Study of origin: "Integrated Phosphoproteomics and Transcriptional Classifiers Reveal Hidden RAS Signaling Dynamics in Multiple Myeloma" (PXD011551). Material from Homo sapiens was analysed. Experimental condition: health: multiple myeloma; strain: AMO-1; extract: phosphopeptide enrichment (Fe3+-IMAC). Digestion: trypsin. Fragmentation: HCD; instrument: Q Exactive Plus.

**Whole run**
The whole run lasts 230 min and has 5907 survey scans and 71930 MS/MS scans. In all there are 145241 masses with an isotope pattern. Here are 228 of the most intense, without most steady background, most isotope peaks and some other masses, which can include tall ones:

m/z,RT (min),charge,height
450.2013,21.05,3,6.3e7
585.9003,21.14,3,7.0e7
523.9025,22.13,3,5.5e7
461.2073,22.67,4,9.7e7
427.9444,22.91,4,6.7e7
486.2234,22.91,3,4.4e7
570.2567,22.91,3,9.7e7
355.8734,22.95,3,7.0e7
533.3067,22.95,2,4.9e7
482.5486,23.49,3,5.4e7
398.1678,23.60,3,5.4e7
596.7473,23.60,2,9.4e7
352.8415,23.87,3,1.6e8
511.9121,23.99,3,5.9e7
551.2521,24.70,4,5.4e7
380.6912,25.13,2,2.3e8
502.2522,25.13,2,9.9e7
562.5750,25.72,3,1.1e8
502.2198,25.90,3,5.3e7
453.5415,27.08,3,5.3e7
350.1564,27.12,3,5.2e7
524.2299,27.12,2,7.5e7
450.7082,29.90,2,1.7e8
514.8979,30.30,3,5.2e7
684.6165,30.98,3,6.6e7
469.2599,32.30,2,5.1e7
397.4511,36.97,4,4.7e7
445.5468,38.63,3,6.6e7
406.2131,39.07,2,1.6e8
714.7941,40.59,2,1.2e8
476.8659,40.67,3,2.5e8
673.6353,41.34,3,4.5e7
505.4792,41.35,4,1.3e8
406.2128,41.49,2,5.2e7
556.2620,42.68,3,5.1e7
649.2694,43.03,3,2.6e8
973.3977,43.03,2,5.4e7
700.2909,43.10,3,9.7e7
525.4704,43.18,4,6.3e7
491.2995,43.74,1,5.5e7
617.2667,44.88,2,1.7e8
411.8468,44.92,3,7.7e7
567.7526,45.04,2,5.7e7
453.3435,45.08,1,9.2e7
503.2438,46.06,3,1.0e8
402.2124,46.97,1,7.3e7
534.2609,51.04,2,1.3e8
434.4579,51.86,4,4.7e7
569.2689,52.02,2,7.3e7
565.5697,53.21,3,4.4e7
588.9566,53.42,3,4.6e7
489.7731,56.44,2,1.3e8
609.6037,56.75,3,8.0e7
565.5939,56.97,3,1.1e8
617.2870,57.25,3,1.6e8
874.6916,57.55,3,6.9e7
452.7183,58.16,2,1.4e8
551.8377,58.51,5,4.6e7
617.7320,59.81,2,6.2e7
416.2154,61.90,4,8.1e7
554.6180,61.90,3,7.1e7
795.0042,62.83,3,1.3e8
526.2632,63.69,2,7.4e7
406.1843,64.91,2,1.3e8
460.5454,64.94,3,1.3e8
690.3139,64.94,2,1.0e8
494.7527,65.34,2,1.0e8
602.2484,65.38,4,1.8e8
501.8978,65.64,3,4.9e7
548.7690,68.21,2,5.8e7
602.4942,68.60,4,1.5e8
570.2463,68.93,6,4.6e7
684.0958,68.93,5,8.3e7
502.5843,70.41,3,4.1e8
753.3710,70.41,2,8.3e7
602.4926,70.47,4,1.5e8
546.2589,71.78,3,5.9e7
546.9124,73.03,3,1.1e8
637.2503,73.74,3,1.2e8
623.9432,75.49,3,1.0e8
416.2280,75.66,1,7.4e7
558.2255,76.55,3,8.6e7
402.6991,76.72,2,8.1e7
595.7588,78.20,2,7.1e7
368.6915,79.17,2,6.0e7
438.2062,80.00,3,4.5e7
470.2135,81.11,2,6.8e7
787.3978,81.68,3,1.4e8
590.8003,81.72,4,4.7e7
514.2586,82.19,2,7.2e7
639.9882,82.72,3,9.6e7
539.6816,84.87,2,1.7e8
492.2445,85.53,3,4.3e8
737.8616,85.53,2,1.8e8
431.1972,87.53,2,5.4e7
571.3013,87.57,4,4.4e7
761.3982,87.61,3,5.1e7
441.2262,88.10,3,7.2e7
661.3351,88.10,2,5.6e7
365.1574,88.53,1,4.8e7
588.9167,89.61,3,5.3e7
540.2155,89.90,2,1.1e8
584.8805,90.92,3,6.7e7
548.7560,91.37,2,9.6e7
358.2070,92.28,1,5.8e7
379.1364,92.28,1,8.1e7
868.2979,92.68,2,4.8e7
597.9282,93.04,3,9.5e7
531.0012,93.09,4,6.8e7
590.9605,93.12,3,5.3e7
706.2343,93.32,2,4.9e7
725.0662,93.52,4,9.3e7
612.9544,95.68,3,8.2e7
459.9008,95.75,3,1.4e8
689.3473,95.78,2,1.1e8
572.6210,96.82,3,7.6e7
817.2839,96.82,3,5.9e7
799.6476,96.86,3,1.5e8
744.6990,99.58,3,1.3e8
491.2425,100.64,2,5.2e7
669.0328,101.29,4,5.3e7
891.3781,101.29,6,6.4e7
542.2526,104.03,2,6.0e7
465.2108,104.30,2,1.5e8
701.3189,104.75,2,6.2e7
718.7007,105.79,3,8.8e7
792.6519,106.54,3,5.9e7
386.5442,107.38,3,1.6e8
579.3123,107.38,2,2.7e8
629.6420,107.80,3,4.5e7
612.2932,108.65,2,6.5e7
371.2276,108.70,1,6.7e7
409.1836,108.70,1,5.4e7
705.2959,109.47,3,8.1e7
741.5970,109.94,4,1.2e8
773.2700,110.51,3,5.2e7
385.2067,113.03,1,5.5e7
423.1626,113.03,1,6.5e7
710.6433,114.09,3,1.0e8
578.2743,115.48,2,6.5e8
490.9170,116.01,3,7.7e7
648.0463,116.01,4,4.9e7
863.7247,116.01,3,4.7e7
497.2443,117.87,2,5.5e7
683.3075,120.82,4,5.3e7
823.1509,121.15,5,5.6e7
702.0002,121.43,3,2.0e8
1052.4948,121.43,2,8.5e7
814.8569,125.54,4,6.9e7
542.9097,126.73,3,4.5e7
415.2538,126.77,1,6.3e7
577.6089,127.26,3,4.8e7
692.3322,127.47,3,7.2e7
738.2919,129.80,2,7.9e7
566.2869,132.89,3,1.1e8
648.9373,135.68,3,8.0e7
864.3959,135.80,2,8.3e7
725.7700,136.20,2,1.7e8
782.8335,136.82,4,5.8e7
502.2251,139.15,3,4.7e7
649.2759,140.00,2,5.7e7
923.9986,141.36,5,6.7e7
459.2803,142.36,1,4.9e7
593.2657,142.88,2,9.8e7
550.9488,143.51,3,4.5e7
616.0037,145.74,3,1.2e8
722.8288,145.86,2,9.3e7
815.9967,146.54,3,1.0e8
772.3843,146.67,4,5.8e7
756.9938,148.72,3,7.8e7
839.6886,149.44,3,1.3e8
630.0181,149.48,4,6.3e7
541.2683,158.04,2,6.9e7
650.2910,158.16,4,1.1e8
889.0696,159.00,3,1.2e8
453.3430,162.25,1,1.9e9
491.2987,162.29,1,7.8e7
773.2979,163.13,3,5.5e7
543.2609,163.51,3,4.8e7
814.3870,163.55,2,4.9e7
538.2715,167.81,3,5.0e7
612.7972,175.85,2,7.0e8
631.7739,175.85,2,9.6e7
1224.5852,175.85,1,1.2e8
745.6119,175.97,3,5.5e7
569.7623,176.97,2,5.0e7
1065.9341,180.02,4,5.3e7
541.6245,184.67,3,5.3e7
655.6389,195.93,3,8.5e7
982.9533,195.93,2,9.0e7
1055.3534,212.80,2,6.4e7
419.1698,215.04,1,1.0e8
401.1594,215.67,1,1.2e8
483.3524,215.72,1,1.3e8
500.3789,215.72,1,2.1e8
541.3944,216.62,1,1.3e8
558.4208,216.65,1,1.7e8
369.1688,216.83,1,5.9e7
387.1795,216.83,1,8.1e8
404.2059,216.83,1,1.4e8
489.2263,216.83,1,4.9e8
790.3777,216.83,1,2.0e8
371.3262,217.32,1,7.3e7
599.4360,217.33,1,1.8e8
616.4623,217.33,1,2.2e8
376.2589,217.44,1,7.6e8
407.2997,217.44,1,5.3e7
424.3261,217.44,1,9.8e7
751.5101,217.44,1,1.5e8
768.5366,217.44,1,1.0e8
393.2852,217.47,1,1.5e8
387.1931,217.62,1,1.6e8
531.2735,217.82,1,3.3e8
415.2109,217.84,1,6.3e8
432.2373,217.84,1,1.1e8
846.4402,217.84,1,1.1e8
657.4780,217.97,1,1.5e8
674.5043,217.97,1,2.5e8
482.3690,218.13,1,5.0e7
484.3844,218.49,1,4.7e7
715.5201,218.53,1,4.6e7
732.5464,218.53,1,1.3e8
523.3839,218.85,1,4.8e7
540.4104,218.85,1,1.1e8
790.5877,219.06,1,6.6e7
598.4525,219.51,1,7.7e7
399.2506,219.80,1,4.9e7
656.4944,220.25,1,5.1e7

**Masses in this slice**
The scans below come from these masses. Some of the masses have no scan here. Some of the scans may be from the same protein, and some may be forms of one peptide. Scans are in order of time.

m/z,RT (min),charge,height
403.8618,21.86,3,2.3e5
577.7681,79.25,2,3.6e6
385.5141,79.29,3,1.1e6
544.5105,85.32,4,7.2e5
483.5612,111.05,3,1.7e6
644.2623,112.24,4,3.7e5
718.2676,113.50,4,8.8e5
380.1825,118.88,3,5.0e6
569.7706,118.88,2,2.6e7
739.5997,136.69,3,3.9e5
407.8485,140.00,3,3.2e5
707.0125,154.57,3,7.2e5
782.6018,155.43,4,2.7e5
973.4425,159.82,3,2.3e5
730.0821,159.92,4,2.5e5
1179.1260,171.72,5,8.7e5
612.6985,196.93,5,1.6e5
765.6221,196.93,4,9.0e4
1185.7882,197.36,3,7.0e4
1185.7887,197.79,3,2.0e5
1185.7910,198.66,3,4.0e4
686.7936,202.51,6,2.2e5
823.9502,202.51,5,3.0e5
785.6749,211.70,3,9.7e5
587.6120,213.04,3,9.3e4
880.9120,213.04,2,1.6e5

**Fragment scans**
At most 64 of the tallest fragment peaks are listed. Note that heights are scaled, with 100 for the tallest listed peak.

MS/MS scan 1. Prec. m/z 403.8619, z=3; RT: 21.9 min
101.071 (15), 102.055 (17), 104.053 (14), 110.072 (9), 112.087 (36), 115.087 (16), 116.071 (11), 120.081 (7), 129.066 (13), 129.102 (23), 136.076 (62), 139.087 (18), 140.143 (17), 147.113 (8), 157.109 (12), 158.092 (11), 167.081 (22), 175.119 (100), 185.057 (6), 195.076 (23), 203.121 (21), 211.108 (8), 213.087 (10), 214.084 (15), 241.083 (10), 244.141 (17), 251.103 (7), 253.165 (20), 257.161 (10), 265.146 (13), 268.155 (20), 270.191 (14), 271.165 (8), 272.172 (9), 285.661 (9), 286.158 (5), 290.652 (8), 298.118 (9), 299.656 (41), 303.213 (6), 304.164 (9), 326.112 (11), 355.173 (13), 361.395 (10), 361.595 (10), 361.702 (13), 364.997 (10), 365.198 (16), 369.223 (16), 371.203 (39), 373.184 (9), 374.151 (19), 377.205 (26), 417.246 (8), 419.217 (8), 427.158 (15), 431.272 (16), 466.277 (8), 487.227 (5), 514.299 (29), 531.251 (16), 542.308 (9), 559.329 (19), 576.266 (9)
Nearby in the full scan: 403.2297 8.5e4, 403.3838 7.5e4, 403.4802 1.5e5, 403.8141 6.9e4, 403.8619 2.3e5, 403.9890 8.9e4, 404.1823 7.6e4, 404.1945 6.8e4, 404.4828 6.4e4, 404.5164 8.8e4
Fragment ions: 175.119 (y1 +R) | 304.164 (y2 +E) | 417.246 (y3 +I) | 514.299 (y4 +P) | 373.184 (b3 +ERS) | 265.146 (b4++ +R) | 157.109 (y1-H2O) | 158.092 (y1-NH3) | 355.173 (b3-H2O) | 299.656 (b5-H3PO4++) | 102.055 (a1) | 371.203 (p-H3PO4+++) | 112.087 (immonium R-NH3)
Putative IDs:
#1 ERSRS[Phospho]PIER [almost certain]
From: Transcription cofactor vestigial-like protein 4 (VGLL4, Q14135)

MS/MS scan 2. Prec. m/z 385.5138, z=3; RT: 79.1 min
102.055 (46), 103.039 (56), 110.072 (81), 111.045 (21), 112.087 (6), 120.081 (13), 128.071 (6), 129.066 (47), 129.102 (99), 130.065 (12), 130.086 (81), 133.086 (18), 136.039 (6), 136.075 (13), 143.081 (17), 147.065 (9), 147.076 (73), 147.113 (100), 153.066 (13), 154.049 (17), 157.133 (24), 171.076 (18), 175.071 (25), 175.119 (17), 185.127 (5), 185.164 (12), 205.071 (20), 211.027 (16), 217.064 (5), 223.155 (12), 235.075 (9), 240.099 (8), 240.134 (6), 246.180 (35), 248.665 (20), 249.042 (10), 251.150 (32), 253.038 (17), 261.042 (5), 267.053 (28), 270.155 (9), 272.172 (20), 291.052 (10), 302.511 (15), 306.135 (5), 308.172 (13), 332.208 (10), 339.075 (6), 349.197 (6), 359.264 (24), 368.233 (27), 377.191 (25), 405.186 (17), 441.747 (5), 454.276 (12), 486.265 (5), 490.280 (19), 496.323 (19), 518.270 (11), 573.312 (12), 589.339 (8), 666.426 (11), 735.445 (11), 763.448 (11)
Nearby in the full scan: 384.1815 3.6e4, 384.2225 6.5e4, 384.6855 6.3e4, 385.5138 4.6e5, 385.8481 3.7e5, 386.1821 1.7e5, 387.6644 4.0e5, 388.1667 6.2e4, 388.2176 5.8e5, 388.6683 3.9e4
Fragment ions: 147.113 (y1 +K) | 246.180 (y2 +V) | 359.264 (y3 +L) | 496.323 (y4 +H) | 248.665 (y4++) | 666.426 (y6 +GL) | 175.071 (b2 +SS) | 129.102 (y1-H2O) | 130.086 (y1-NH3) | 735.445 (y7-H3PO4) | 368.233 (y7-H3PO4++) | 441.747 (y8-H3PO4++) | 147.076 (a2) | 308.172 (GLH internal) | 110.072 (immonium H)
Putative IDs:
#1 SSM[Oxidation]S[Phospho]GLHLVK [almost certain]
From: Acetyl-CoA carboxylase 1 (ACACA, Q13085)

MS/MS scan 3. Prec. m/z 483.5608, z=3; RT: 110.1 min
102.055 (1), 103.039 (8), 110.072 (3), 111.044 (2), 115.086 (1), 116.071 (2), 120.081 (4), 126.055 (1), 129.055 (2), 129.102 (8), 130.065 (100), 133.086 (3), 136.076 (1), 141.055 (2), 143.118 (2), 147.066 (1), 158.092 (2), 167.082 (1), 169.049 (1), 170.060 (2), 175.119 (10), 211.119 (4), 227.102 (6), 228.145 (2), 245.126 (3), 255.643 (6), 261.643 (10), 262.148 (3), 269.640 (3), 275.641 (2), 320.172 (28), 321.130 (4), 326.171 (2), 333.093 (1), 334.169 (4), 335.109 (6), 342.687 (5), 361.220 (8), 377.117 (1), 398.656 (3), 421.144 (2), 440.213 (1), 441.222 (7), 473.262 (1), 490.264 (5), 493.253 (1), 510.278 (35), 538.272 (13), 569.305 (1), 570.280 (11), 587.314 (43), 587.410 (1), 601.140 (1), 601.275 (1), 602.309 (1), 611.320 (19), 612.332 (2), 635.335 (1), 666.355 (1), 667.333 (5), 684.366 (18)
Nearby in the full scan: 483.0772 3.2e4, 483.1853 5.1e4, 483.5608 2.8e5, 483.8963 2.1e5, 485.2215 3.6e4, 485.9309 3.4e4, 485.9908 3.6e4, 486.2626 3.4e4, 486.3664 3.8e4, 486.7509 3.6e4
Fragment ions: 175.119 (y1 +R) | 262.148 (y2 +S) | 361.220 (y3 +V) | 490.264 (y4 +E) | 587.314 (y5 +P) | 684.366 (y6 +P) | 342.687 (y6++) | 228.145 (b2 +AR) | 158.092 (b3++ +S) | 245.126 (y2-NH3) | 569.305 (y5-H2O) | 666.355 (y6-H2O) | 211.119 (b2-NH3) | 570.280 (b5-H3PO4) | 667.333 (b6-H3PO4) | 334.169 (b6-H3PO4++) | 326.171 (PEV internal) | 102.055 (immonium E)
Putative IDs:
#1 ARSWS[Phospho]PPPEVSR [more likely than not]
#2 ARS[Phospho]WSPPPEVSR [less likely]
From: Acetyl-coenzyme A synthetase, cytoplasmic (ACSS2, Q9NR19)

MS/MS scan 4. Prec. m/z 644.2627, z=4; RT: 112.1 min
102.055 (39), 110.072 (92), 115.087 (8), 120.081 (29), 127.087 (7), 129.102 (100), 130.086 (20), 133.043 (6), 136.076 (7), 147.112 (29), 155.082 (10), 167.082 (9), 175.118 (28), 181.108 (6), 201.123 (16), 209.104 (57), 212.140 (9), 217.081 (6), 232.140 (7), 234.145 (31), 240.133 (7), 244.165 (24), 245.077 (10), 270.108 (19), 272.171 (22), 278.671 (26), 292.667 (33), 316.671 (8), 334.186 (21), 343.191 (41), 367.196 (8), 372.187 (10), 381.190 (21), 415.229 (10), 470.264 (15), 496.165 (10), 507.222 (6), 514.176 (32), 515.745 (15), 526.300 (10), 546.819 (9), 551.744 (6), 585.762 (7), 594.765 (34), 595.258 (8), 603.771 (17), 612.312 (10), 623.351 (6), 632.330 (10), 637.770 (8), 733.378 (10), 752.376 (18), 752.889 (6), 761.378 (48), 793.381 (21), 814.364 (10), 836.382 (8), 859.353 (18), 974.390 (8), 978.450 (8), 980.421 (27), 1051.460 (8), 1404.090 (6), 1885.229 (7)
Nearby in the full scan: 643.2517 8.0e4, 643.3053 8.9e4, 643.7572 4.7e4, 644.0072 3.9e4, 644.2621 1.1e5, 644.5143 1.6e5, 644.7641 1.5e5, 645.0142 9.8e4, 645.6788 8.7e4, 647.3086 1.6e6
Fragment ions: 147.112 (y1 +K) | 234.145 (y2 +S) | 470.264 (y4 +HV) | 814.364 (y7 +DND) | 974.390 (y8 +C[Carbamidomethyl]) | 859.353 (b6) | 507.222 (b8++ +PG) | 129.102 (y1-H2O) | 130.086 (y1-NH3) | 632.330 (b5-H3PO4) | 316.671 (b5-H3PO4++) | 761.378 (b6-H3PO4) | 381.190 (b6-H3PO4++) | 515.745 (b9-H3PO4++) | 637.770 (b11-H3PO4++) | 270.108 (PGD internal) | 514.176 (PGDED internal) | 102.055 (immonium E) | 110.072 (immonium H) | 120.081 (immonium F) | 133.043 (immonium C(cam))
Putative IDs:
#1 RKFS[Phospho]MEPGDEDLDC[Carbamidomethyl]DNDHVSK [almost certain]
From: Transcription cofactor vestigial-like protein 4 (VGLL4, Q14135)

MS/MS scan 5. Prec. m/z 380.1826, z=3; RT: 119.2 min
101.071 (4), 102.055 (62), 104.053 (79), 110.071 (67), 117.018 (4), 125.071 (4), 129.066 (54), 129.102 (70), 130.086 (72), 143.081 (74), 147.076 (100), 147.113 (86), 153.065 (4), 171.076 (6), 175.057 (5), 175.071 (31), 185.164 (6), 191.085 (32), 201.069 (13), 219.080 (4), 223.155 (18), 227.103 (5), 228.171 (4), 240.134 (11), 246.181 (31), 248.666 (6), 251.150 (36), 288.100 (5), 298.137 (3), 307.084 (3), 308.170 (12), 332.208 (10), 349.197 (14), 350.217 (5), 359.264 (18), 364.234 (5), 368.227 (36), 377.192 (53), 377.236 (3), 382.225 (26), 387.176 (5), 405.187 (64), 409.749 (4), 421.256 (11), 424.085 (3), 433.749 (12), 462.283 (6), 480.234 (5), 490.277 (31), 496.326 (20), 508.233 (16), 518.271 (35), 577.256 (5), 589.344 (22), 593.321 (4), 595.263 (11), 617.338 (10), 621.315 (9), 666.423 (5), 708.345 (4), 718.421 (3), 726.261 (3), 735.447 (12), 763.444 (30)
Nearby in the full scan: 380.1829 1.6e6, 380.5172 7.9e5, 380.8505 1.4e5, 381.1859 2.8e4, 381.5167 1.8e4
Compared with scan 2, this peptide measures about 15.99 Da lighter. Recurring here: scan 2's b2, y1, y2, y3, y4, y4++ and y6.
Fragment ions: 147.113 (y1 +K) | 246.181 (y2 +V) | 359.264 (y3 +L) | 496.326 (y4 +H) | 248.666 (y4++) | 666.423 (y6 +GL) | 175.071 (b2 +SS) | 129.102 (y1-H2O) | 130.086 (y1-NH3) | 228.171 (y2-H2O) | 735.447 (y7-H3PO4) | 368.227 (y7-H3PO4++) | 433.749 (y8-H3PO4++) | 288.100 (b3-H2O) | 147.076 (a2) | 191.085 (SM-CO internal) | 201.069 (SM-H2O internal) | 219.080 (SM internal) | 223.155 (LH-CO internal) | 251.150 (LH internal) | 308.170 (GLH internal) | 350.217 (HLV internal) | 364.234 (LHL internal) | 421.256 (GLHL internal) | 104.053 (immonium M) | 110.071 (immonium H)
Putative IDs:
#1 SSMS[Phospho]GLHLVK [almost certain]
From: Acetyl-CoA carboxylase 1 (ACACA, Q13085)

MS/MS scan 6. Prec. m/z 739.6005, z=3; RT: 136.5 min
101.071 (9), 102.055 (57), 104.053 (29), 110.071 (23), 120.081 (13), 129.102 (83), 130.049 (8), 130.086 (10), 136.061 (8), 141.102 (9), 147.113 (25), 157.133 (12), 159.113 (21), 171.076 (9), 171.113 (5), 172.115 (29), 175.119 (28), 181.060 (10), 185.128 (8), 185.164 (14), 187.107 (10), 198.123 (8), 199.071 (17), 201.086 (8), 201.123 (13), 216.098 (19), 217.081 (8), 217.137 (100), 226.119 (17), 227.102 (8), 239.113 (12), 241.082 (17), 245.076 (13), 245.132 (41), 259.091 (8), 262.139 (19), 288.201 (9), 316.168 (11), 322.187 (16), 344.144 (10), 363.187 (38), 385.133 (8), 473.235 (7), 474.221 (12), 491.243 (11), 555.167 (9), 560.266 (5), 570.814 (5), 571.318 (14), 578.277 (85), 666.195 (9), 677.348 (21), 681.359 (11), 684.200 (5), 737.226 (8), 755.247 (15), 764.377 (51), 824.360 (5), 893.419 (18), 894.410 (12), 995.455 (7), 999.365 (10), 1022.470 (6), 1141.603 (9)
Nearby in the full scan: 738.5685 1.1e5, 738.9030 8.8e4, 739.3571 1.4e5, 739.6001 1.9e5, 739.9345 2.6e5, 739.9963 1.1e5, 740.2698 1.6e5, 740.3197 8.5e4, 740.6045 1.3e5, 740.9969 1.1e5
Fragment ions: 147.113 (y1 +K) | 262.139 (y2 +D) | 363.187 (y3 +T) | 491.243 (y4 +Q) | 578.277 (y5 +S) | 677.348 (y6 +V) | 764.377 (y7 +S) | 893.419 (y8 +E) | 1022.470 (y9 +E) | 245.132 (b2 +ML) | 316.168 (b3 +A) | 129.102 (y1-H2O) | 130.086 (y1-NH3) | 473.235 (y4-H2O) | 474.221 (y4-NH3) | 560.266 (y5-H2O) | 217.137 (a2) | 157.133 (LA-CO internal) | 159.113 (SV-CO internal) | 185.128 (LA internal) | 187.107 (SV internal) | 199.071 (ES-H2O internal) | 201.086 (AE internal) | 216.098 (SQ internal) | 217.081 (ES internal) | 241.082 (EE-H2O internal) | 245.076 (DE internal) | 259.091 (EE internal) | 101.071 (immonium Q) | 102.055 (immonium E) | 104.053 (immonium M)
Putative IDs:
#1 MLAES[Phospho]DES[Phospho]GDEESVSQTDK [almost certain]
From: Oxysterol-binding protein 1 (OSBP, P22059)

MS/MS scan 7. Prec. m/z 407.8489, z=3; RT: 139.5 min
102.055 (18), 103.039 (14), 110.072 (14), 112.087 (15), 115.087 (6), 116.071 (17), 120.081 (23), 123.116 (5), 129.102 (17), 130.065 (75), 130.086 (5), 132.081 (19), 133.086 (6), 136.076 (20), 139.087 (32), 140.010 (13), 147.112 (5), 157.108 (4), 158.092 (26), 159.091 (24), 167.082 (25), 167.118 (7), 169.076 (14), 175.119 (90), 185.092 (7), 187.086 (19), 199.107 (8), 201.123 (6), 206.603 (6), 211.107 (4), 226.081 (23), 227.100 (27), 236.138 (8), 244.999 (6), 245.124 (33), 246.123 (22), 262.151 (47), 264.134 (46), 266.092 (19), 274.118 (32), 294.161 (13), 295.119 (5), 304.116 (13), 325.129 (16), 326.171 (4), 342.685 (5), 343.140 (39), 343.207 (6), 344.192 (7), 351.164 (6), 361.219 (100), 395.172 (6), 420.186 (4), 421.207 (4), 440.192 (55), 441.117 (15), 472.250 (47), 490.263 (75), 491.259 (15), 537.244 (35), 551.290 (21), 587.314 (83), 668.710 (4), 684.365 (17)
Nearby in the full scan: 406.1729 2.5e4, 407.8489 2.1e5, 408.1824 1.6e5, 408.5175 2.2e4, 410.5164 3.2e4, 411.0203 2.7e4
Fragment ions: 175.119 (y1 +R) | 262.151 (y2 +S) | 361.219 (y3 +V) | 490.263 (y4 +E) | 587.314 (y5 +P) | 294.161 (y5++) | 684.365 (y6 +P) | 342.685 (y6++) | 274.118 (b2 +SW) | 441.117 (b3 +S[Phospho]) | 157.108 (y1-H2O) | 158.092 (y1-NH3) | 245.124 (y2-NH3) | 343.207 (y3-H2O) | 344.192 (y3-NH3) | 472.250 (y4-H2O) | 343.140 (b3-H3PO4) | 440.192 (b4-H3PO4) | 537.244 (b5-H3PO4) | 246.123 (a2) | 199.107 (PE-CO internal) | 227.100 (PE internal) | 326.171 (PEV internal) | 421.207 (PPPE internal) | 102.055 (immonium E) | 112.087 (immonium R-NH3) | 159.091 (immonium W)
Putative IDs:
#1 SWS[Phospho]PPPEVSR [highly likely]
From: Acetyl-coenzyme A synthetase, cytoplasmic (ACSS2, Q9NR19)

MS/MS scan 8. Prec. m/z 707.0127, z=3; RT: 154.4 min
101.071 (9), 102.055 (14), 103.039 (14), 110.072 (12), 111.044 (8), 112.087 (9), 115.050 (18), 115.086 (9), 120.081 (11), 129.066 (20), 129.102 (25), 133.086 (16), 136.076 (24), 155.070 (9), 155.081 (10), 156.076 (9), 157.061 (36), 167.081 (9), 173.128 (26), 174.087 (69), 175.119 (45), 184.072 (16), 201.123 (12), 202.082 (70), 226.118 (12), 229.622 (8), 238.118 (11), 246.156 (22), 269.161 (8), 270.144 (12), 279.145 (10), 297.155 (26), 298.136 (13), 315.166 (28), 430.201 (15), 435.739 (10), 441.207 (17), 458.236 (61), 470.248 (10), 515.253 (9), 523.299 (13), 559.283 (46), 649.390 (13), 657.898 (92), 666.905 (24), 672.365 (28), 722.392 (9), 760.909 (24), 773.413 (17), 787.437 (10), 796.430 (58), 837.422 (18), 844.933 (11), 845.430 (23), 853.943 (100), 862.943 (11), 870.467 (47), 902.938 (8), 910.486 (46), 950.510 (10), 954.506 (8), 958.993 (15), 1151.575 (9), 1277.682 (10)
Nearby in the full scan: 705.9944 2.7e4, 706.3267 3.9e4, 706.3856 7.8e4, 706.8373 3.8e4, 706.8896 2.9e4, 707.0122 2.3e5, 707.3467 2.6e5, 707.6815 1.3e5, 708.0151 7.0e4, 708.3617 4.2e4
Fragment ions: 175.119 (y1 +R) | 458.236 (y4 +PGE) | 229.622 (y4++) | 559.283 (y5 +T) | 672.365 (y6 +L) | 773.413 (y7 +T) | 870.467 (y8 +P) | 435.739 (y8++) | 902.938 (y17++) | 202.082 (b2 +NS) | 315.166 (b3 +L) | 441.207 (y4-NH3) | 470.248 (y9-H3PO4++) | 1277.682 (y13-H3PO4) | 760.909 (y15-H3PO4++) | 796.430 (y16-H3PO4++) | 853.943 (y17-H3PO4++) | 910.486 (y18-H3PO4++) | 184.072 (b2-H2O) | 297.155 (b3-H2O) | 298.136 (b3-NH3) | 1151.575 (b12-H3PO4) | 174.087 (a2) | 101.071 (AG-CO internal) | 129.066 (AG internal) | 155.081 (PG internal) | 173.128 (SL-CO internal) | 201.123 (SL internal) | 226.118 (PAG internal) | 430.201 (DASR internal) | 102.055 (immonium E) | 112.087 (immonium R-NH3)
Putative IDs:
#1 NSLDASRPAGLS[Phospho]PTLTPGER [highly likely]
From: Transcription cofactor vestigial-like protein 4 (VGLL4, Q14135)

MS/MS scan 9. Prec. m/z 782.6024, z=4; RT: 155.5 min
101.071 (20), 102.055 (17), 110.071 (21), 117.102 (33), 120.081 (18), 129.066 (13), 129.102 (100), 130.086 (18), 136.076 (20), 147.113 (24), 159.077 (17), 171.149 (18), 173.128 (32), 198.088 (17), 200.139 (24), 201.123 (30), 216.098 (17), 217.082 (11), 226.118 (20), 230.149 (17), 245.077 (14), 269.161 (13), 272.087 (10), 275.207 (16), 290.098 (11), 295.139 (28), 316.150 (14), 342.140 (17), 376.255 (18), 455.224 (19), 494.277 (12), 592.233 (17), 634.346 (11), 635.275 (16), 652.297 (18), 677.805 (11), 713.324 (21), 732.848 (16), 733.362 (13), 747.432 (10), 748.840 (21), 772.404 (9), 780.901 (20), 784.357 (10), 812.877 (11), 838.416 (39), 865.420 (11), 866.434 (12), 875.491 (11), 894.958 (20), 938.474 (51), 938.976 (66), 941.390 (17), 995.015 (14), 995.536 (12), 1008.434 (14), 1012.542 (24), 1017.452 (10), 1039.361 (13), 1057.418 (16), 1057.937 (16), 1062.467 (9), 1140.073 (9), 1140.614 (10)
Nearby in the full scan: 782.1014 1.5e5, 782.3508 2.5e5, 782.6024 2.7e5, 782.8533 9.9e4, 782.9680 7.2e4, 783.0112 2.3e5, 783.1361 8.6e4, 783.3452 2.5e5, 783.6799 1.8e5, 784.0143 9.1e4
Fragment ions: 147.113 (y1 +K) | 275.207 (y2 +K) | 376.255 (y3 +T) | 1012.542 (y8) | 780.901 (y12++) | 838.416 (y13++ +D) | 894.958 (y14++ +L) | 938.474 (y15++ +S) | 995.015 (y16++ +I) | 159.077 (b2 +TG) | 1057.418 (b19++) | 129.102 (y1-H2O) | 130.086 (y1-NH3) | 342.140 (b4-H3PO4) | 455.224 (b5-H3PO4) | 1008.434 (b19-H3PO4++) | 198.088 (SGA-H2O internal) | 216.098 (SGA internal) | 316.150 (SDI internal) | 101.071 (immonium Q) | 102.055 (immonium E) | 110.071 (immonium H) | 136.076 (immonium Y) | 938.976 (y15++ iso1)
Putative IDs:
#1 TGS[Phospho]NISGAS[Phospho]SDISLDEQYKHQLEETKK picked at isotope +2 [less likely]
#2 TGS[Phospho]NIS[Phospho]GASSDISLDEQYKHQLEETKK picked at isotope +2 [less likely]
#3 TGS[Phospho]NISGASS[Phospho]DISLDEQYKHQLEETKK picked at isotope +2 [less likely]
From: Oxysterol-binding protein 1 (OSBP, P22059)

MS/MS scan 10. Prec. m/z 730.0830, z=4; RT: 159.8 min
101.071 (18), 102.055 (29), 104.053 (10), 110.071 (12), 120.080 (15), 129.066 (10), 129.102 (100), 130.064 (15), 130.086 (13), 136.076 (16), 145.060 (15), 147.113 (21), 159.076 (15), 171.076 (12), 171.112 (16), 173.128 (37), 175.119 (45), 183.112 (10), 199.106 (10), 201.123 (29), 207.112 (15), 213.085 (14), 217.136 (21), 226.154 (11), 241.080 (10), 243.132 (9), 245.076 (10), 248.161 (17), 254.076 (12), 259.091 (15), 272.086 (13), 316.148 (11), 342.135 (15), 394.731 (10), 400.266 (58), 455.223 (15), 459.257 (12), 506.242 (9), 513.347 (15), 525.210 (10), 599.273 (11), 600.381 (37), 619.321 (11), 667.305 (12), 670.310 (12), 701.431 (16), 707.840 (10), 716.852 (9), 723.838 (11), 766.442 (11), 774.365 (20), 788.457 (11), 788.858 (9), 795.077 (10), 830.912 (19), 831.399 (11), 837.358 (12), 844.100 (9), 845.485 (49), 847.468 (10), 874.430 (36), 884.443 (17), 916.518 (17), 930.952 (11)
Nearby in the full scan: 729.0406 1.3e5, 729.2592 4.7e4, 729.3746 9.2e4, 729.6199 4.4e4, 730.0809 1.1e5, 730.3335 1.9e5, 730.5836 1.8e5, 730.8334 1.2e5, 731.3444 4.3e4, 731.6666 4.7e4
Fragment ions: 147.113 (y1 +K) | 248.161 (y2 +T) | 506.242 (y4 +EE) | 619.321 (y5 +L) | 884.443 (y7 +HQ) | 716.852 (y11++) | 774.365 (y12++ +D) | 830.912 (y13++ +L) | 874.430 (y14++ +S) | 930.952 (y15++ +I) | 159.076 (b2 +TG) | 129.102 (y1-H2O) | 130.086 (y1-NH3) | 707.840 (y11-H2O++) | 342.135 (b4-H3PO4) | 455.223 (b5-H3PO4) | 599.273 (b7-H3PO4) | 670.310 (b8-H3PO4) | 316.148 (SDI internal) | 101.071 (immonium Q) | 102.055 (immonium E) | 110.071 (immonium H) | 136.076 (immonium Y)
Putative IDs:
#1 TGS[Phospho]NISGASSDISLDEQYKHQLEETK [more likely than not]
#2 TGSNIS[Phospho]GASSDISLDEQYKHQLEETK [less likely]
#3 T[Phospho]GSNISGASSDISLDEQYKHQLEETK [less likely]
#4 TGSNISGASS[Phospho]DISLDEQYKHQLEETK [less likely]
From: Oxysterol-binding protein 1 (OSBP, P22059)

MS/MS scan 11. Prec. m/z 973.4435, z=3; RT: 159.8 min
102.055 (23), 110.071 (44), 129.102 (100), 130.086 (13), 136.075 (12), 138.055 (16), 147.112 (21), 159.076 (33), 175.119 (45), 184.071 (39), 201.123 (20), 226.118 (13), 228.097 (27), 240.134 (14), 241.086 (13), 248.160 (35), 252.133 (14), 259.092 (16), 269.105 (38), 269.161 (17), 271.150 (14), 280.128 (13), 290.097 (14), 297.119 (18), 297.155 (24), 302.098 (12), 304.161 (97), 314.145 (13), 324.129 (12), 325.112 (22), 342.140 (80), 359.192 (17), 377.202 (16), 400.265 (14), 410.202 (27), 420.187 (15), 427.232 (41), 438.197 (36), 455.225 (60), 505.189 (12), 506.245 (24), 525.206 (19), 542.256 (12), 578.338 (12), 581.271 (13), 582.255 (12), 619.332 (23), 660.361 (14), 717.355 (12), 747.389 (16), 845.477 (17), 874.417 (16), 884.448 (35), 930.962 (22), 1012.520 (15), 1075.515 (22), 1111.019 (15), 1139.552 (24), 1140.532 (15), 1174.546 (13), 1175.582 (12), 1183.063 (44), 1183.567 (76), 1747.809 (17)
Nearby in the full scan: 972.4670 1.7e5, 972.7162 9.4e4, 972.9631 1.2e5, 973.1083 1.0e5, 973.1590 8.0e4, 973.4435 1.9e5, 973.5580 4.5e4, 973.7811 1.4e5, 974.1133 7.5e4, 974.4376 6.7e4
Fragment ions: 147.112 (y1 +K) | 248.160 (y2 +T) | 377.202 (y3 +E) | 506.245 (y4 +E) | 619.332 (y5 +L) | 747.389 (y6 +Q) | 884.448 (y7 +H) | 1175.582 (y9 +YK) | 874.417 (y14++) | 930.962 (y15++ +I) | 1075.515 (y18++ +SSD) | 1111.019 (y19++ +A) | 1139.552 (y20++ +G) | 1183.063 (y21++ +S) | 159.076 (b2 +TG) | 129.102 (y1-H2O) | 130.086 (y1-NH3) | 359.192 (y3-H2O) | 1174.546 (y21-NH3++) | 228.097 (b3-H3PO4) | 342.140 (b4-H3PO4) | 455.225 (b5-H3PO4) | 542.256 (b6-H3PO4) | 290.097 (SSD internal) | 102.055 (immonium E) | 110.071 (immonium H) | 136.075 (immonium Y) | 1183.567 (y21++ iso1)
Putative IDs:
#1 TGS[Phospho]NISGASSDISLDEQYKHQLEETK picked at isotope +1 [highly likely]
From: Oxysterol-binding protein 1 (OSBP, P22059)

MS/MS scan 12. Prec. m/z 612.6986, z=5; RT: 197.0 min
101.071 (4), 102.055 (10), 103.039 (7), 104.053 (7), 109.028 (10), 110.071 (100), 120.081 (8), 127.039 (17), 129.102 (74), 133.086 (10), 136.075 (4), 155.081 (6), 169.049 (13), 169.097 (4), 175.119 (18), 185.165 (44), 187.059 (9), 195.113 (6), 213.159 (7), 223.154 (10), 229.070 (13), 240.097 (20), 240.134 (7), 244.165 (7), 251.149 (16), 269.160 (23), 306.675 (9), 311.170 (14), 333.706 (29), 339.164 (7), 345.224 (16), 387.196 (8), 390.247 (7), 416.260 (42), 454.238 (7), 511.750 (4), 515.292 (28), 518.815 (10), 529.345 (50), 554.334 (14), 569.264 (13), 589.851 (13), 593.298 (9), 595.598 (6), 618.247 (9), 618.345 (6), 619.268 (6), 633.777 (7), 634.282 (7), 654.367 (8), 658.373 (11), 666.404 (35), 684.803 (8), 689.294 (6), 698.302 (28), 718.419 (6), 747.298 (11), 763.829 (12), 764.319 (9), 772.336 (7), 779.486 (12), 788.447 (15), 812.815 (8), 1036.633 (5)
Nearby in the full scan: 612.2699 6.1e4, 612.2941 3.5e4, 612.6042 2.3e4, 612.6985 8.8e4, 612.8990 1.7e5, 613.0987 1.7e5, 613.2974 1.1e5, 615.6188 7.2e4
Fragment ions: 175.119 (y1 +R) | 345.224 (y3 +GI) | 416.260 (y4 +A) | 529.345 (y5 +L) | 666.404 (y6 +H) | 333.706 (y6++) | 779.486 (y7 +L) | 390.247 (y7++) | 1036.633 (y10 +GSL) | 518.815 (y10++) | 554.334 (y11++ +A) | 589.851 (y12++ +A) | 654.367 (y13++ +E) | 718.419 (y14++ +K) | 387.196 (b3 +RTE) | 515.292 (b4 +K) | 306.675 (b5++ +P) | 618.247 (b10++) | 747.298 (b12++ +EE) | 812.815 (b13++ +M) | 454.238 (b8-H3PO4++) | 511.750 (b9-H3PO4++) | 569.264 (b10-H3PO4++) | 633.777 (b11-H3PO4++) | 698.302 (b12-H3PO4++) | 763.829 (b13-H3PO4++) | 195.113 (PP internal) | 223.154 (LH-CO internal) | 251.149 (LH internal) | 102.055 (immonium E) | 104.053 (immonium M) | 110.071 (immonium H) | 634.282 (b11-H3PO4++ iso1)
Putative IDs:
#1 RTEKPPES[Phospho]DDEEMKEAAGSLLHLAGIR [almost certain]
From: Forkhead box protein N3 (FOXN3, O00409)

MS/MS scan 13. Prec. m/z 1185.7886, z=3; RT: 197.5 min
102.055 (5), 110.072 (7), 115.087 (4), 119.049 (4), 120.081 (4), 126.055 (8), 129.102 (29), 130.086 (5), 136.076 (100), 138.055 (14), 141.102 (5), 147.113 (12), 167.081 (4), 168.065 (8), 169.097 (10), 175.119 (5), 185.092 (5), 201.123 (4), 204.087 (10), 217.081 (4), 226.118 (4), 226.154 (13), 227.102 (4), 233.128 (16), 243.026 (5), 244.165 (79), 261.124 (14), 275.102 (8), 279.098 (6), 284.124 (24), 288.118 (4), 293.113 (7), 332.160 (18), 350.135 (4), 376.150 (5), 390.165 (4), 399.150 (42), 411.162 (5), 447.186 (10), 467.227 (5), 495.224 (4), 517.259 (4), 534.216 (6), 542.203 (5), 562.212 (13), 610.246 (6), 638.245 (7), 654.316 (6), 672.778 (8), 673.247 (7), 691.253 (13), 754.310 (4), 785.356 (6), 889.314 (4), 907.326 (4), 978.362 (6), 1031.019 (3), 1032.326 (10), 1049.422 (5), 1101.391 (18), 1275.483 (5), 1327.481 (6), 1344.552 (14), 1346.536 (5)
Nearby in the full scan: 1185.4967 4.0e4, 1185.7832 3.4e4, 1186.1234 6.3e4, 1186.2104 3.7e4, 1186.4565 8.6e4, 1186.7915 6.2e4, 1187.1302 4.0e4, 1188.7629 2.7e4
Fragment ions: 147.113 (y1 +K) | 244.165 (y2 +P) | 517.259 (y5 +TGD) | 654.316 (y6 +H) | 785.356 (y7 +M) | 673.247 (y11++) | 293.113 (b2 +[Acetyl]-SY) | 390.165 (b3 +P) | 691.253 (b6 +ADD) | 129.102 (y1-H2O) | 130.086 (y1-NH3) | 226.154 (y2-H2O) | 1327.481 (y11-H2O) | 1344.552 (y12-H3PO4) | 672.778 (y12-H3PO4++) | 754.310 (y13-H3PO4++) | 275.102 (b2-H2O) | 102.055 (a1) | 141.102 (PA-CO internal) | 169.097 (PA internal) | 217.081 (ES internal) | 233.128 (YP-CO internal) | 261.124 (YP internal) | 279.098 (DY internal) | 284.124 (PAD internal) | 288.118 (SEA internal) | 332.160 (YPA internal) | 350.135 (AYD internal) | 376.150 (YDP internal) | 399.150 (PADD internal) | 411.162 (HTGD internal) | 447.186 (YPAD internal) | 495.224 (PYAY internal) | 562.212 (PADDY internal) | 110.072 (immonium H) | 136.076 (immonium Y)
Putative IDs:
#1 [Acetyl]-SYPADDYESEAAYDPYAYPS[Phospho]DYDMHTGDPK [highly likely]
From: Eukaryotic translation initiation factor 3 subunit L (EIF3L, Q9Y262)

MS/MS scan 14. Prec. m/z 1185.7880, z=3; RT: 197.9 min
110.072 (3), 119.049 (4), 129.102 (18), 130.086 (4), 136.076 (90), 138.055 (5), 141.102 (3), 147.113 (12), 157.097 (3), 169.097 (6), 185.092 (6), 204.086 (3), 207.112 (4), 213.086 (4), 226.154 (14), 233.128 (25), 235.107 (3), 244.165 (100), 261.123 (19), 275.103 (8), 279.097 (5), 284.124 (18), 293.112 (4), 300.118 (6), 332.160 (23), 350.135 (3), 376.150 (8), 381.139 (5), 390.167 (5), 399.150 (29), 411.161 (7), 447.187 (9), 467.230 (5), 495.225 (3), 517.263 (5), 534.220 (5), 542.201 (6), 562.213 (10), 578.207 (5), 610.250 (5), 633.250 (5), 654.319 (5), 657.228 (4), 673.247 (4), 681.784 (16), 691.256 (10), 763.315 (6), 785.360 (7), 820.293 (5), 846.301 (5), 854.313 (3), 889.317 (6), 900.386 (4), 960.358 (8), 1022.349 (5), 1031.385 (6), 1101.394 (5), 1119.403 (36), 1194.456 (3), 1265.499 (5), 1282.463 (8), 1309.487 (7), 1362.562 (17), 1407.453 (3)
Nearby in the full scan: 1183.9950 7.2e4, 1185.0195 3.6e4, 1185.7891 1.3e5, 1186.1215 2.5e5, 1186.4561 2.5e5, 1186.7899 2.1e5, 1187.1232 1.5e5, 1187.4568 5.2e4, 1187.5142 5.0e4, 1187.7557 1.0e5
The same precursor as scan 13 and at about the same time. A modification may sit on another residue here, which would move the fragments between the two sites. The peaks in common include that scan's b2, b3, b6, y1, y2, y5, y6 and y7.
Fragment ions: 147.113 (y1 +K) | 244.165 (y2 +P) | 517.263 (y5 +TGD) | 654.319 (y6 +H) | 785.360 (y7 +M) | 900.386 (y8 +D) | 1265.499 (y11 +SDY) | 1362.562 (y12 +P) | 681.784 (y12++) | 763.315 (y13++ +Y) | 293.112 (b2 +[Acetyl]-SY) | 390.167 (b3 +P) | 691.256 (b6 +ADD) | 854.313 (b7 +Y) | 129.102 (y1-H2O) | 130.086 (y1-NH3) | 226.154 (y2-H2O) | 275.103 (b2-H2O) | 673.247 (b6-H2O) | 141.102 (PA-CO internal) | 157.097 (PS-CO internal) | 169.097 (PA internal) | 185.092 (PS internal) | 207.112 (AY-CO internal) | 213.086 (DP internal) | 233.128 (YP-CO internal) | 235.107 (AY internal) | 261.123 (YP internal) | 279.097 (DY internal) | 284.124 (PAD internal) | 300.118 (PSD internal) | 332.160 (YPA internal) | 350.135 (AYD internal) | 376.150 (YDP internal) | 399.150 (PADD internal) | 411.161 (HTGD internal) | 447.187 (YPAD internal) | 495.225 (PYAY internal) | 562.213 (PADDY internal) | 578.207 (PSDYD internal) | 110.072 (immonium H) | 136.076 (immonium Y)
Putative IDs:
#1 [Acetyl]-SYPADDYES[Phospho]EAAYDPYAYPSDYDMHTGDPK [about even]
#2 [Acetyl]-SYPADDYESEAAYDPY[Phospho]AYPSDYDMHTGDPK [less likely]
#3 [Acetyl]-SYPADDYESEAAY[Phospho]DPYAYPSDYDMHTGDPK [less likely]
From: Eukaryotic translation initiation factor 3 subunit L (EIF3L, Q9Y262)

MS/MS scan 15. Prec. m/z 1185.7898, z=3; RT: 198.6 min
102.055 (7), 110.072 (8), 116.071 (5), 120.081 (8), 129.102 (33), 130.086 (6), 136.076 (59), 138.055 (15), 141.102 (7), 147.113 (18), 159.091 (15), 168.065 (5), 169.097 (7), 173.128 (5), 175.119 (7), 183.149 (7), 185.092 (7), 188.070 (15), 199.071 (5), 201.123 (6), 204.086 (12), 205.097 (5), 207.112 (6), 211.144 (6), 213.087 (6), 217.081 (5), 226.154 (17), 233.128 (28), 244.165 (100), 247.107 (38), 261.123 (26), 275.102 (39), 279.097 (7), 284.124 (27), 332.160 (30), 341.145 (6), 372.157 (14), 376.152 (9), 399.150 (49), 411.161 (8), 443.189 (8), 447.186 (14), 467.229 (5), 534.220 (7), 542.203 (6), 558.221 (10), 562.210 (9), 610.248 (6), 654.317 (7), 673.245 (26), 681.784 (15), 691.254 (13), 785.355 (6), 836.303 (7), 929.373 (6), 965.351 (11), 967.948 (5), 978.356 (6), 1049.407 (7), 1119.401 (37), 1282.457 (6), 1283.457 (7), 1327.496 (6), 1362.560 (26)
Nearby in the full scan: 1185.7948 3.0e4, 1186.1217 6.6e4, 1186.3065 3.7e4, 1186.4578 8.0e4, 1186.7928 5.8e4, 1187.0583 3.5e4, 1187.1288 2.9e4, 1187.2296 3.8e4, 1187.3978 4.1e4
Same precursor as scan 13. A modification may sit on another residue here, which would move the fragments between the two sites. The peaks in common include scan 13's y1, y2, y6 and y7.
Fragment ions: 147.113 (y1 +K) | 244.165 (y2 +P) | 654.317 (y6) | 785.355 (y7 +M) | 1362.560 (y12) | 681.784 (y12++) | 129.102 (y1-H2O) | 130.086 (y1-NH3) | 226.154 (y2-H2O) | 275.102 (b2-H3PO4) | 372.157 (b3-H3PO4) | 443.189 (b4-H3PO4) | 558.221 (b5-H3PO4) | 673.245 (b6-H3PO4) | 836.303 (b7-H3PO4) | 965.351 (b8-H3PO4) | 284.124 (PAD internal) | 332.160 (YPA internal) | 376.152 (YDP internal) | 399.150 (PADD internal) | 411.161 (HTGD internal) | 447.186 (YPAD internal) | 562.210 (PADDY internal) | 691.254 (PADDYE internal) | 102.055 (immonium E) | 110.072 (immonium H) | 136.076 (immonium Y)
Putative IDs:
#1 [Acetyl]-S[Phospho]YPADDYESEAAYDPYAYPSDYDMHTGDPK [more likely than not]
From: Eukaryotic translation initiation factor 3 subunit L (EIF3L, Q9Y262), if the peptide is right

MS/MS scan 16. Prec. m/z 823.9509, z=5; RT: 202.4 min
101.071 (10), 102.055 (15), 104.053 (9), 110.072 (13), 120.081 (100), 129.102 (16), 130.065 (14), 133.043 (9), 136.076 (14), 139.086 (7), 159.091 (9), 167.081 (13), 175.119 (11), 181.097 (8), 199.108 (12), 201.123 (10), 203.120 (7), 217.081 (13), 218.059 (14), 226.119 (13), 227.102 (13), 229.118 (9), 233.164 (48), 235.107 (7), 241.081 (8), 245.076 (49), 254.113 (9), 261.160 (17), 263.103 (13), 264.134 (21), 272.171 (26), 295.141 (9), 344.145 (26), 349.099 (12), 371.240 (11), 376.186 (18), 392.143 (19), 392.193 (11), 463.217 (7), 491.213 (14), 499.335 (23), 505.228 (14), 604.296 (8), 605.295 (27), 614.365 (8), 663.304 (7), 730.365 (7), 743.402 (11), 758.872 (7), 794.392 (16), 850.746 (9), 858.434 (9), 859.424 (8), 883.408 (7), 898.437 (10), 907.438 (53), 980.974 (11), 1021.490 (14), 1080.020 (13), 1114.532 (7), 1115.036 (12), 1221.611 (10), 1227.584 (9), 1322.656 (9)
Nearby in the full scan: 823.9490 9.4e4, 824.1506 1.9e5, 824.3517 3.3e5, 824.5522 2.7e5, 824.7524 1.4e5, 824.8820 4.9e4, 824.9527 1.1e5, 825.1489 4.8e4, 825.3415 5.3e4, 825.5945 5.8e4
Fragment ions: 175.119 (y1 +R) | 272.171 (y2 +P) | 371.240 (y3 +V) | 499.335 (y4 +K) | 614.365 (y5 +D) | 743.402 (y6 +E) | 858.434 (y7 +D) | 1021.490 (y8 +Y) | 1221.611 (y10 +SL) | 1322.656 (y11 +T) | 730.365 (y12++ +H) | 758.872 (y13++ +G) | 794.392 (y14++ +A) | 907.438 (y16++ +PE) | 605.295 (y16+++) | 980.974 (y17++ +F) | 1080.020 (y19++ +PT) | 883.408 (y23+++) | 261.160 (b2 +IF) | 376.186 (b3 +D) | 505.228 (b4 +E) | 604.296 (b5 +V) | 898.437 (y16-H2O++) | 1114.532 (y20-H3PO4++) | 233.164 (a2) | 181.097 (PT-H2O internal) | 199.108 (PT internal) | 201.123 (SL internal) | 217.081 (DE-CO internal) | 218.059 (GC[Carbamidomethyl] internal) | 226.119 (PQ internal) | 227.102 (PE internal) | 229.118 (EV internal) | 235.107 (FS internal) | 245.076 (DE internal) | 263.103 (FD internal) | 344.145 (DEV internal) | 349.099 (MGC[Carbamidomethyl] internal) | 392.143 (FDE internal) | 491.213 (FDEV internal) | 101.071 (immonium Q) | 102.055 (immonium E) | 104.053 (immonium M) | 110.072 (immonium H) | 120.081 (immonium F) | 133.043 (immonium C(cam)) | 136.076 (immonium Y) | 1115.036 (y20-H3PO4++ iso1)
Putative IDs:
#1 IFDEVMGC[Carbamidomethyl]FSDS[Phospho]PPQS[Phospho]PTFPEAGHTSLYDEDKVPR [more likely than not]
#2 IFDEVMGC[Carbamidomethyl]FS[Phospho]DSPPQS[Phospho]PTFPEAGHTSLYDEDKVPR [less likely]
From: Acetyl-CoA carboxylase 1 (ACACA, Q13085)

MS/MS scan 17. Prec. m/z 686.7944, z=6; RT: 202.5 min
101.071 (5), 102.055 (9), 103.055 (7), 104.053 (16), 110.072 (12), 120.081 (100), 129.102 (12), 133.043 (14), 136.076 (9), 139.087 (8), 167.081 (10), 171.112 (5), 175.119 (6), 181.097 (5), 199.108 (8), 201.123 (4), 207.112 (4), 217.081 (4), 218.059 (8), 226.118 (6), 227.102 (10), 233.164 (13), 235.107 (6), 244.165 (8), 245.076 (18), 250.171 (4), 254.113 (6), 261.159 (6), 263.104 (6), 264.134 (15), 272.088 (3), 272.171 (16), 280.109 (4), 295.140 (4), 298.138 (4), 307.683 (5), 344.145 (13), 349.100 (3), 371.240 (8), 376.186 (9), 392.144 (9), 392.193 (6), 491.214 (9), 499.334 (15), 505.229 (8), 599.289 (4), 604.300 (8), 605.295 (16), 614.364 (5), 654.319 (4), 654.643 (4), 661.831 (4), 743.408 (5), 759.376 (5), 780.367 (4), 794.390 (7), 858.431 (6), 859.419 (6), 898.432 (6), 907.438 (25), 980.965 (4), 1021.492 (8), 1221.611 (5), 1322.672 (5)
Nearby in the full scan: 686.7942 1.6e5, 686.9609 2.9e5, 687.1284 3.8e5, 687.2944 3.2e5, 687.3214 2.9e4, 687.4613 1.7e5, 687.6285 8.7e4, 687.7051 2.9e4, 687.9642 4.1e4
Fragment ions: 175.119 (y1 +R) | 272.171 (y2 +P) | 371.240 (y3 +V) | 499.334 (y4 +K) | 250.171 (y4++) | 614.364 (y5 +D) | 307.683 (y5++) | 743.408 (y6 +E) | 858.431 (y7 +D) | 1021.492 (y8 +Y) | 1221.611 (y10 +SL) | 1322.672 (y11 +T) | 661.831 (y11++) | 794.390 (y14++ +AGH) | 907.438 (y16++ +PE) | 605.295 (y16+++) | 980.965 (y17++ +F) | 654.319 (y17+++) | 261.159 (b2 +IF) | 376.186 (b3 +D) | 505.229 (b4 +E) | 604.300 (b5 +V) | 898.432 (y16-H2O++) | 233.164 (a2) | 171.112 (PT-CO internal) | 181.097 (PT-H2O internal) | 199.108 (PT internal) | 201.123 (SL internal) | 207.112 (FS-CO internal) | 217.081 (DE-CO internal) | 218.059 (GC[Carbamidomethyl] internal) | 226.118 (PQ internal) | 227.102 (PE internal) | 235.107 (FS internal) | 245.076 (DE internal) | 263.104 (FD internal) | 298.138 (PEA internal) | 344.145 (DEV internal) | 349.100 (MGC[Carbamidomethyl] internal) | 392.144 (FDE internal) | 491.214 (FDEV internal) | 101.071 (immonium Q) | 102.055 (immonium E) | 104.053 (immonium M) | 110.072 (immonium H) | 120.081 (immonium F) | 133.043 (immonium C(cam)) | 136.076 (immonium Y)
Putative IDs:
#1 IFDEVMGC[Carbamidomethyl]FSDS[Phospho]PPQS[Phospho]PTFPEAGHTSLYDEDKVPR [about even]
#2 IFDEVMGC[Carbamidomethyl]FS[Phospho]DSPPQS[Phospho]PTFPEAGHTSLYDEDKVPR [less likely]
#3 IFDEVMGC[Carbamidomethyl]FS[Phospho]DS[Phospho]PPQSPTFPEAGHTSLYDEDKVPR [less likely]
#4 IFDEVMGC[Carbamidomethyl]FSDS[Phospho]PPQSPT[Phospho]FPEAGHTSLYDEDKVPR [less likely]
From: Acetyl-CoA carboxylase 1 (ACACA, Q13085)

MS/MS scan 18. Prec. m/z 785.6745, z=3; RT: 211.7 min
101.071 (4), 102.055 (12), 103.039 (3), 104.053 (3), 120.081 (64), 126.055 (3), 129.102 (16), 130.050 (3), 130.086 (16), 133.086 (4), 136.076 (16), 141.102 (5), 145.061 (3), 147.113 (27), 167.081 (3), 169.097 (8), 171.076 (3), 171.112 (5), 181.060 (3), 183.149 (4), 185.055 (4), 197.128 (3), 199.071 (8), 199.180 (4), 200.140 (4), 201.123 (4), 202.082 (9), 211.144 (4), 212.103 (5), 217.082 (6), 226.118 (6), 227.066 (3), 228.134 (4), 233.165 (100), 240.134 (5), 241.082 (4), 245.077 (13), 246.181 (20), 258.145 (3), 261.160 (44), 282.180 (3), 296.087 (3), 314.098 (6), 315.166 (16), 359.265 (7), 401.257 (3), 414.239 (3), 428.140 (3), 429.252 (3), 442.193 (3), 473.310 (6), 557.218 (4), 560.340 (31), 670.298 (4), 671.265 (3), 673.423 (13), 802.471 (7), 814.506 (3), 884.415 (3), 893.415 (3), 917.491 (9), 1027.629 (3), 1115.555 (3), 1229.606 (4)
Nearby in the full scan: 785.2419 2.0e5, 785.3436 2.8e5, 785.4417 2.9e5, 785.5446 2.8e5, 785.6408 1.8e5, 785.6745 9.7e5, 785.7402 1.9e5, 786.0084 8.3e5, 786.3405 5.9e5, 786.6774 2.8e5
Fragment ions: 147.113 (y1 +K) | 246.181 (y2 +V) | 359.265 (y3 +L) | 473.310 (y4 +N) | 560.340 (y5 +S) | 673.423 (y6 +I) | 802.471 (y7 +E) | 917.491 (y8 +D) | 261.160 (b2 +FI) | 129.102 (y1-H2O) | 130.086 (y1-NH3) | 1115.555 (y10-H3PO4) | 1229.606 (y11-H3PO4) | 233.165 (a2) | 171.112 (IG internal) | 199.071 (SE-H2O internal) | 200.140 (NL-CO internal) | 201.123 (IS internal) | 202.082 (SN internal) | 217.082 (SE internal) | 227.066 (ED-H2O internal) | 228.134 (NL internal) | 245.077 (ED internal) | 315.166 (ISN internal) | 102.055 (immonium E) | 120.081 (immonium F)
Putative IDs:
#1 FIIGS[Phospho]VSEDNS[Phospho]EDEISNLVK [about even]
#2 FIIGSVS[Phospho]EDNS[Phospho]EDEISNLVK [less likely]
#3 FIIGS[Phospho]VS[Phospho]EDNSEDEISNLVK [less likely]
From: Acetyl-CoA carboxylase 1 (ACACA, Q13085)

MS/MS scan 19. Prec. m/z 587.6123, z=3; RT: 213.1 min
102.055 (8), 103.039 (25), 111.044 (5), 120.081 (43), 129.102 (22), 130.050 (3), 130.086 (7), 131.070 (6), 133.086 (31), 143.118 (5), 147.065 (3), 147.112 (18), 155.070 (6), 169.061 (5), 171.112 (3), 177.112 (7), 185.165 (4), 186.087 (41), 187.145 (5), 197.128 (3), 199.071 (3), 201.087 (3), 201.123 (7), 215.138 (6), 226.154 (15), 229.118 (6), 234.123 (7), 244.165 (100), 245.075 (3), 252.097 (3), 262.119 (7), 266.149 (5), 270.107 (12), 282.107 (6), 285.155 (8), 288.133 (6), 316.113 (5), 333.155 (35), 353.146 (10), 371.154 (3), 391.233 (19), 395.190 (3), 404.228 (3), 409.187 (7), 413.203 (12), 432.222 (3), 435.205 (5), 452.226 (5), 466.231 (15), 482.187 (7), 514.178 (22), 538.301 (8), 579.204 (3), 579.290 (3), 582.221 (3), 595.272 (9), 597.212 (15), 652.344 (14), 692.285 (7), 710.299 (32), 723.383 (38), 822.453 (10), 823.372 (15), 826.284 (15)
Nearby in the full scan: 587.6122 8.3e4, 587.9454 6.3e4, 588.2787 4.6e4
Fragment ions: 147.112 (y1 +K) | 244.165 (y2 +P) | 391.233 (y3 +F) | 538.301 (y4 +F) | 652.344 (y5 +N) | 723.383 (y6 +A) | 822.453 (y7 +V) | 215.138 (b2 +IT) | 582.221 (b5 +S[Phospho]EA) | 826.284 (b7 +ED) | 129.102 (y1-H2O) | 130.086 (y1-NH3) | 226.154 (y2-H2O) | 197.128 (b2-H2O) | 413.203 (b4-H3PO4) | 187.145 (a2) | 285.155 (VAN internal) | 316.113 (AED internal) | 333.155 (ANF internal) | 409.187 (NFF internal) | 432.222 (VANF internal) | 102.055 (immonium E) | 120.081 (immonium F)
Putative IDs:
#1 ITS[Phospho]EAEDLVANFFPK [highly likely]
#2 IT[Phospho]SEAEDLVANFFPK [less likely]
From: Proteasome activator complex subunit 3 (PSME3, P61289)

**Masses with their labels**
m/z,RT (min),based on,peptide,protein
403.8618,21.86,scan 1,ERSRS[Phospho]PIER,VGLL4
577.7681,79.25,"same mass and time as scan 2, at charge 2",SSM[Oxidation]S[Phospho]GLHLVK,ACACA
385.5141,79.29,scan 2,SSM[Oxidation]S[Phospho]GLHLVK,ACACA
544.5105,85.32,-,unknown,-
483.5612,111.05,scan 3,ARSWS[Phospho]PPPEVSR (site uncertain),ACSS2
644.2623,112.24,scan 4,RKFS[Phospho]MEPGDEDLDC[Carbamidomethyl]DNDHVSK,VGLL4
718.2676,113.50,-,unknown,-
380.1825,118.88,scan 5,SSMS[Phospho]GLHLVK,ACACA
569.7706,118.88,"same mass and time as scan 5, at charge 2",SSMS[Phospho]GLHLVK,ACACA
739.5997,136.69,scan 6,MLAES[Phospho]DES[Phospho]GDEESVSQTDK,OSBP
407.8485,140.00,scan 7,SWS[Phospho]PPPEVSR,ACSS2
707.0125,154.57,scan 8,NSLDASRPAGLS[Phospho]PTLTPGER,VGLL4
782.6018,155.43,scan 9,TGS[Phospho]NISGAS[Phospho]SDISLDEQYKHQLEETKK picked at isotope +2 (site uncertain),OSBP
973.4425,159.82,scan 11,TGS[Phospho]NISGASSDISLDEQYKHQLEETK picked at isotope +1,OSBP
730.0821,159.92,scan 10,TGS[Phospho]NISGASSDISLDEQYKHQLEETK (site uncertain),OSBP
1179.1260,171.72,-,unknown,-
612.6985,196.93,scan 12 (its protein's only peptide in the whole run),RTEKPPES[Phospho]DDEEMKEAAGSLLHLAGIR,FOXN3 (rests on one peptide)
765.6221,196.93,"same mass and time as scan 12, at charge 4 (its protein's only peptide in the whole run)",RTEKPPES[Phospho]DDEEMKEAAGSLLHLAGIR,FOXN3 (rests on one peptide)
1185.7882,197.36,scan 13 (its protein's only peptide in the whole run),[Acetyl]-SYPADDYESEAAYDPYAYPS[Phospho]DYDMHTGDPK,EIF3L (rests on one peptide)
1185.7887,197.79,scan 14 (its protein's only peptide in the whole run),[Acetyl]-SYPADDYES[Phospho]EAAYDPYAYPSDYDMHTGDPK (site uncertain),EIF3L (rests on one peptide)
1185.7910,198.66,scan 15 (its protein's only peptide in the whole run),[Acetyl]-S[Phospho]YPADDYESEAAYDPYAYPSDYDMHTGDPK (uncertain),"EIF3L, if the peptide is right (rests on one peptide)"
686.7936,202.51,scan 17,IFDEVMGC[Carbamidomethyl]FSDS[Phospho]PPQS[Phospho]PTFPEAGHTSLYDEDKVPR (site uncertain),ACACA
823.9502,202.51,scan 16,IFDEVMGC[Carbamidomethyl]FSDS[Phospho]PPQS[Phospho]PTFPEAGHTSLYDEDKVPR (site uncertain),ACACA
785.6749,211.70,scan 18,FIIGS[Phospho]VSEDNS[Phospho]EDEISNLVK (site uncertain),ACACA
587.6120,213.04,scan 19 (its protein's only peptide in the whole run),ITS[Phospho]EAEDLVANFFPK (site uncertain),PSME3 (rests on one peptide)
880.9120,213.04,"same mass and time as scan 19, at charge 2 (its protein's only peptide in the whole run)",ITS[Phospho]EAEDLVANFFPK (site uncertain),PSME3 (rests on one peptide)

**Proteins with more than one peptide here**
- Scans 1, 4 and 8: 3 peptides of Transcription cofactor vestigial-like protein 4 (VGLL4, Q14135). These scans cover residues 56-76, 99-107 and 138-157 of its 290 residues.
- Scans 2, 5, 16, 17 and 18: 3 peptides of Acetyl-CoA carboxylase 1 (ACACA, Q13085). These scans cover residues 19-38, 77-86 and 1248-1282 of its 2346 residues.
- Scans 3 and 7: 2 peptides of Acetyl-coenzyme A synthetase, cytoplasmic (ACSS2, Q9NR19). These scans cover residues 26-37 of its 701 residues.
- Scans 6, 9, 10 and 11: 3 peptides of Oxysterol-binding protein 1 (OSBP, P22059). These scans cover residues 186-204 and 377-403 of its 807 residues.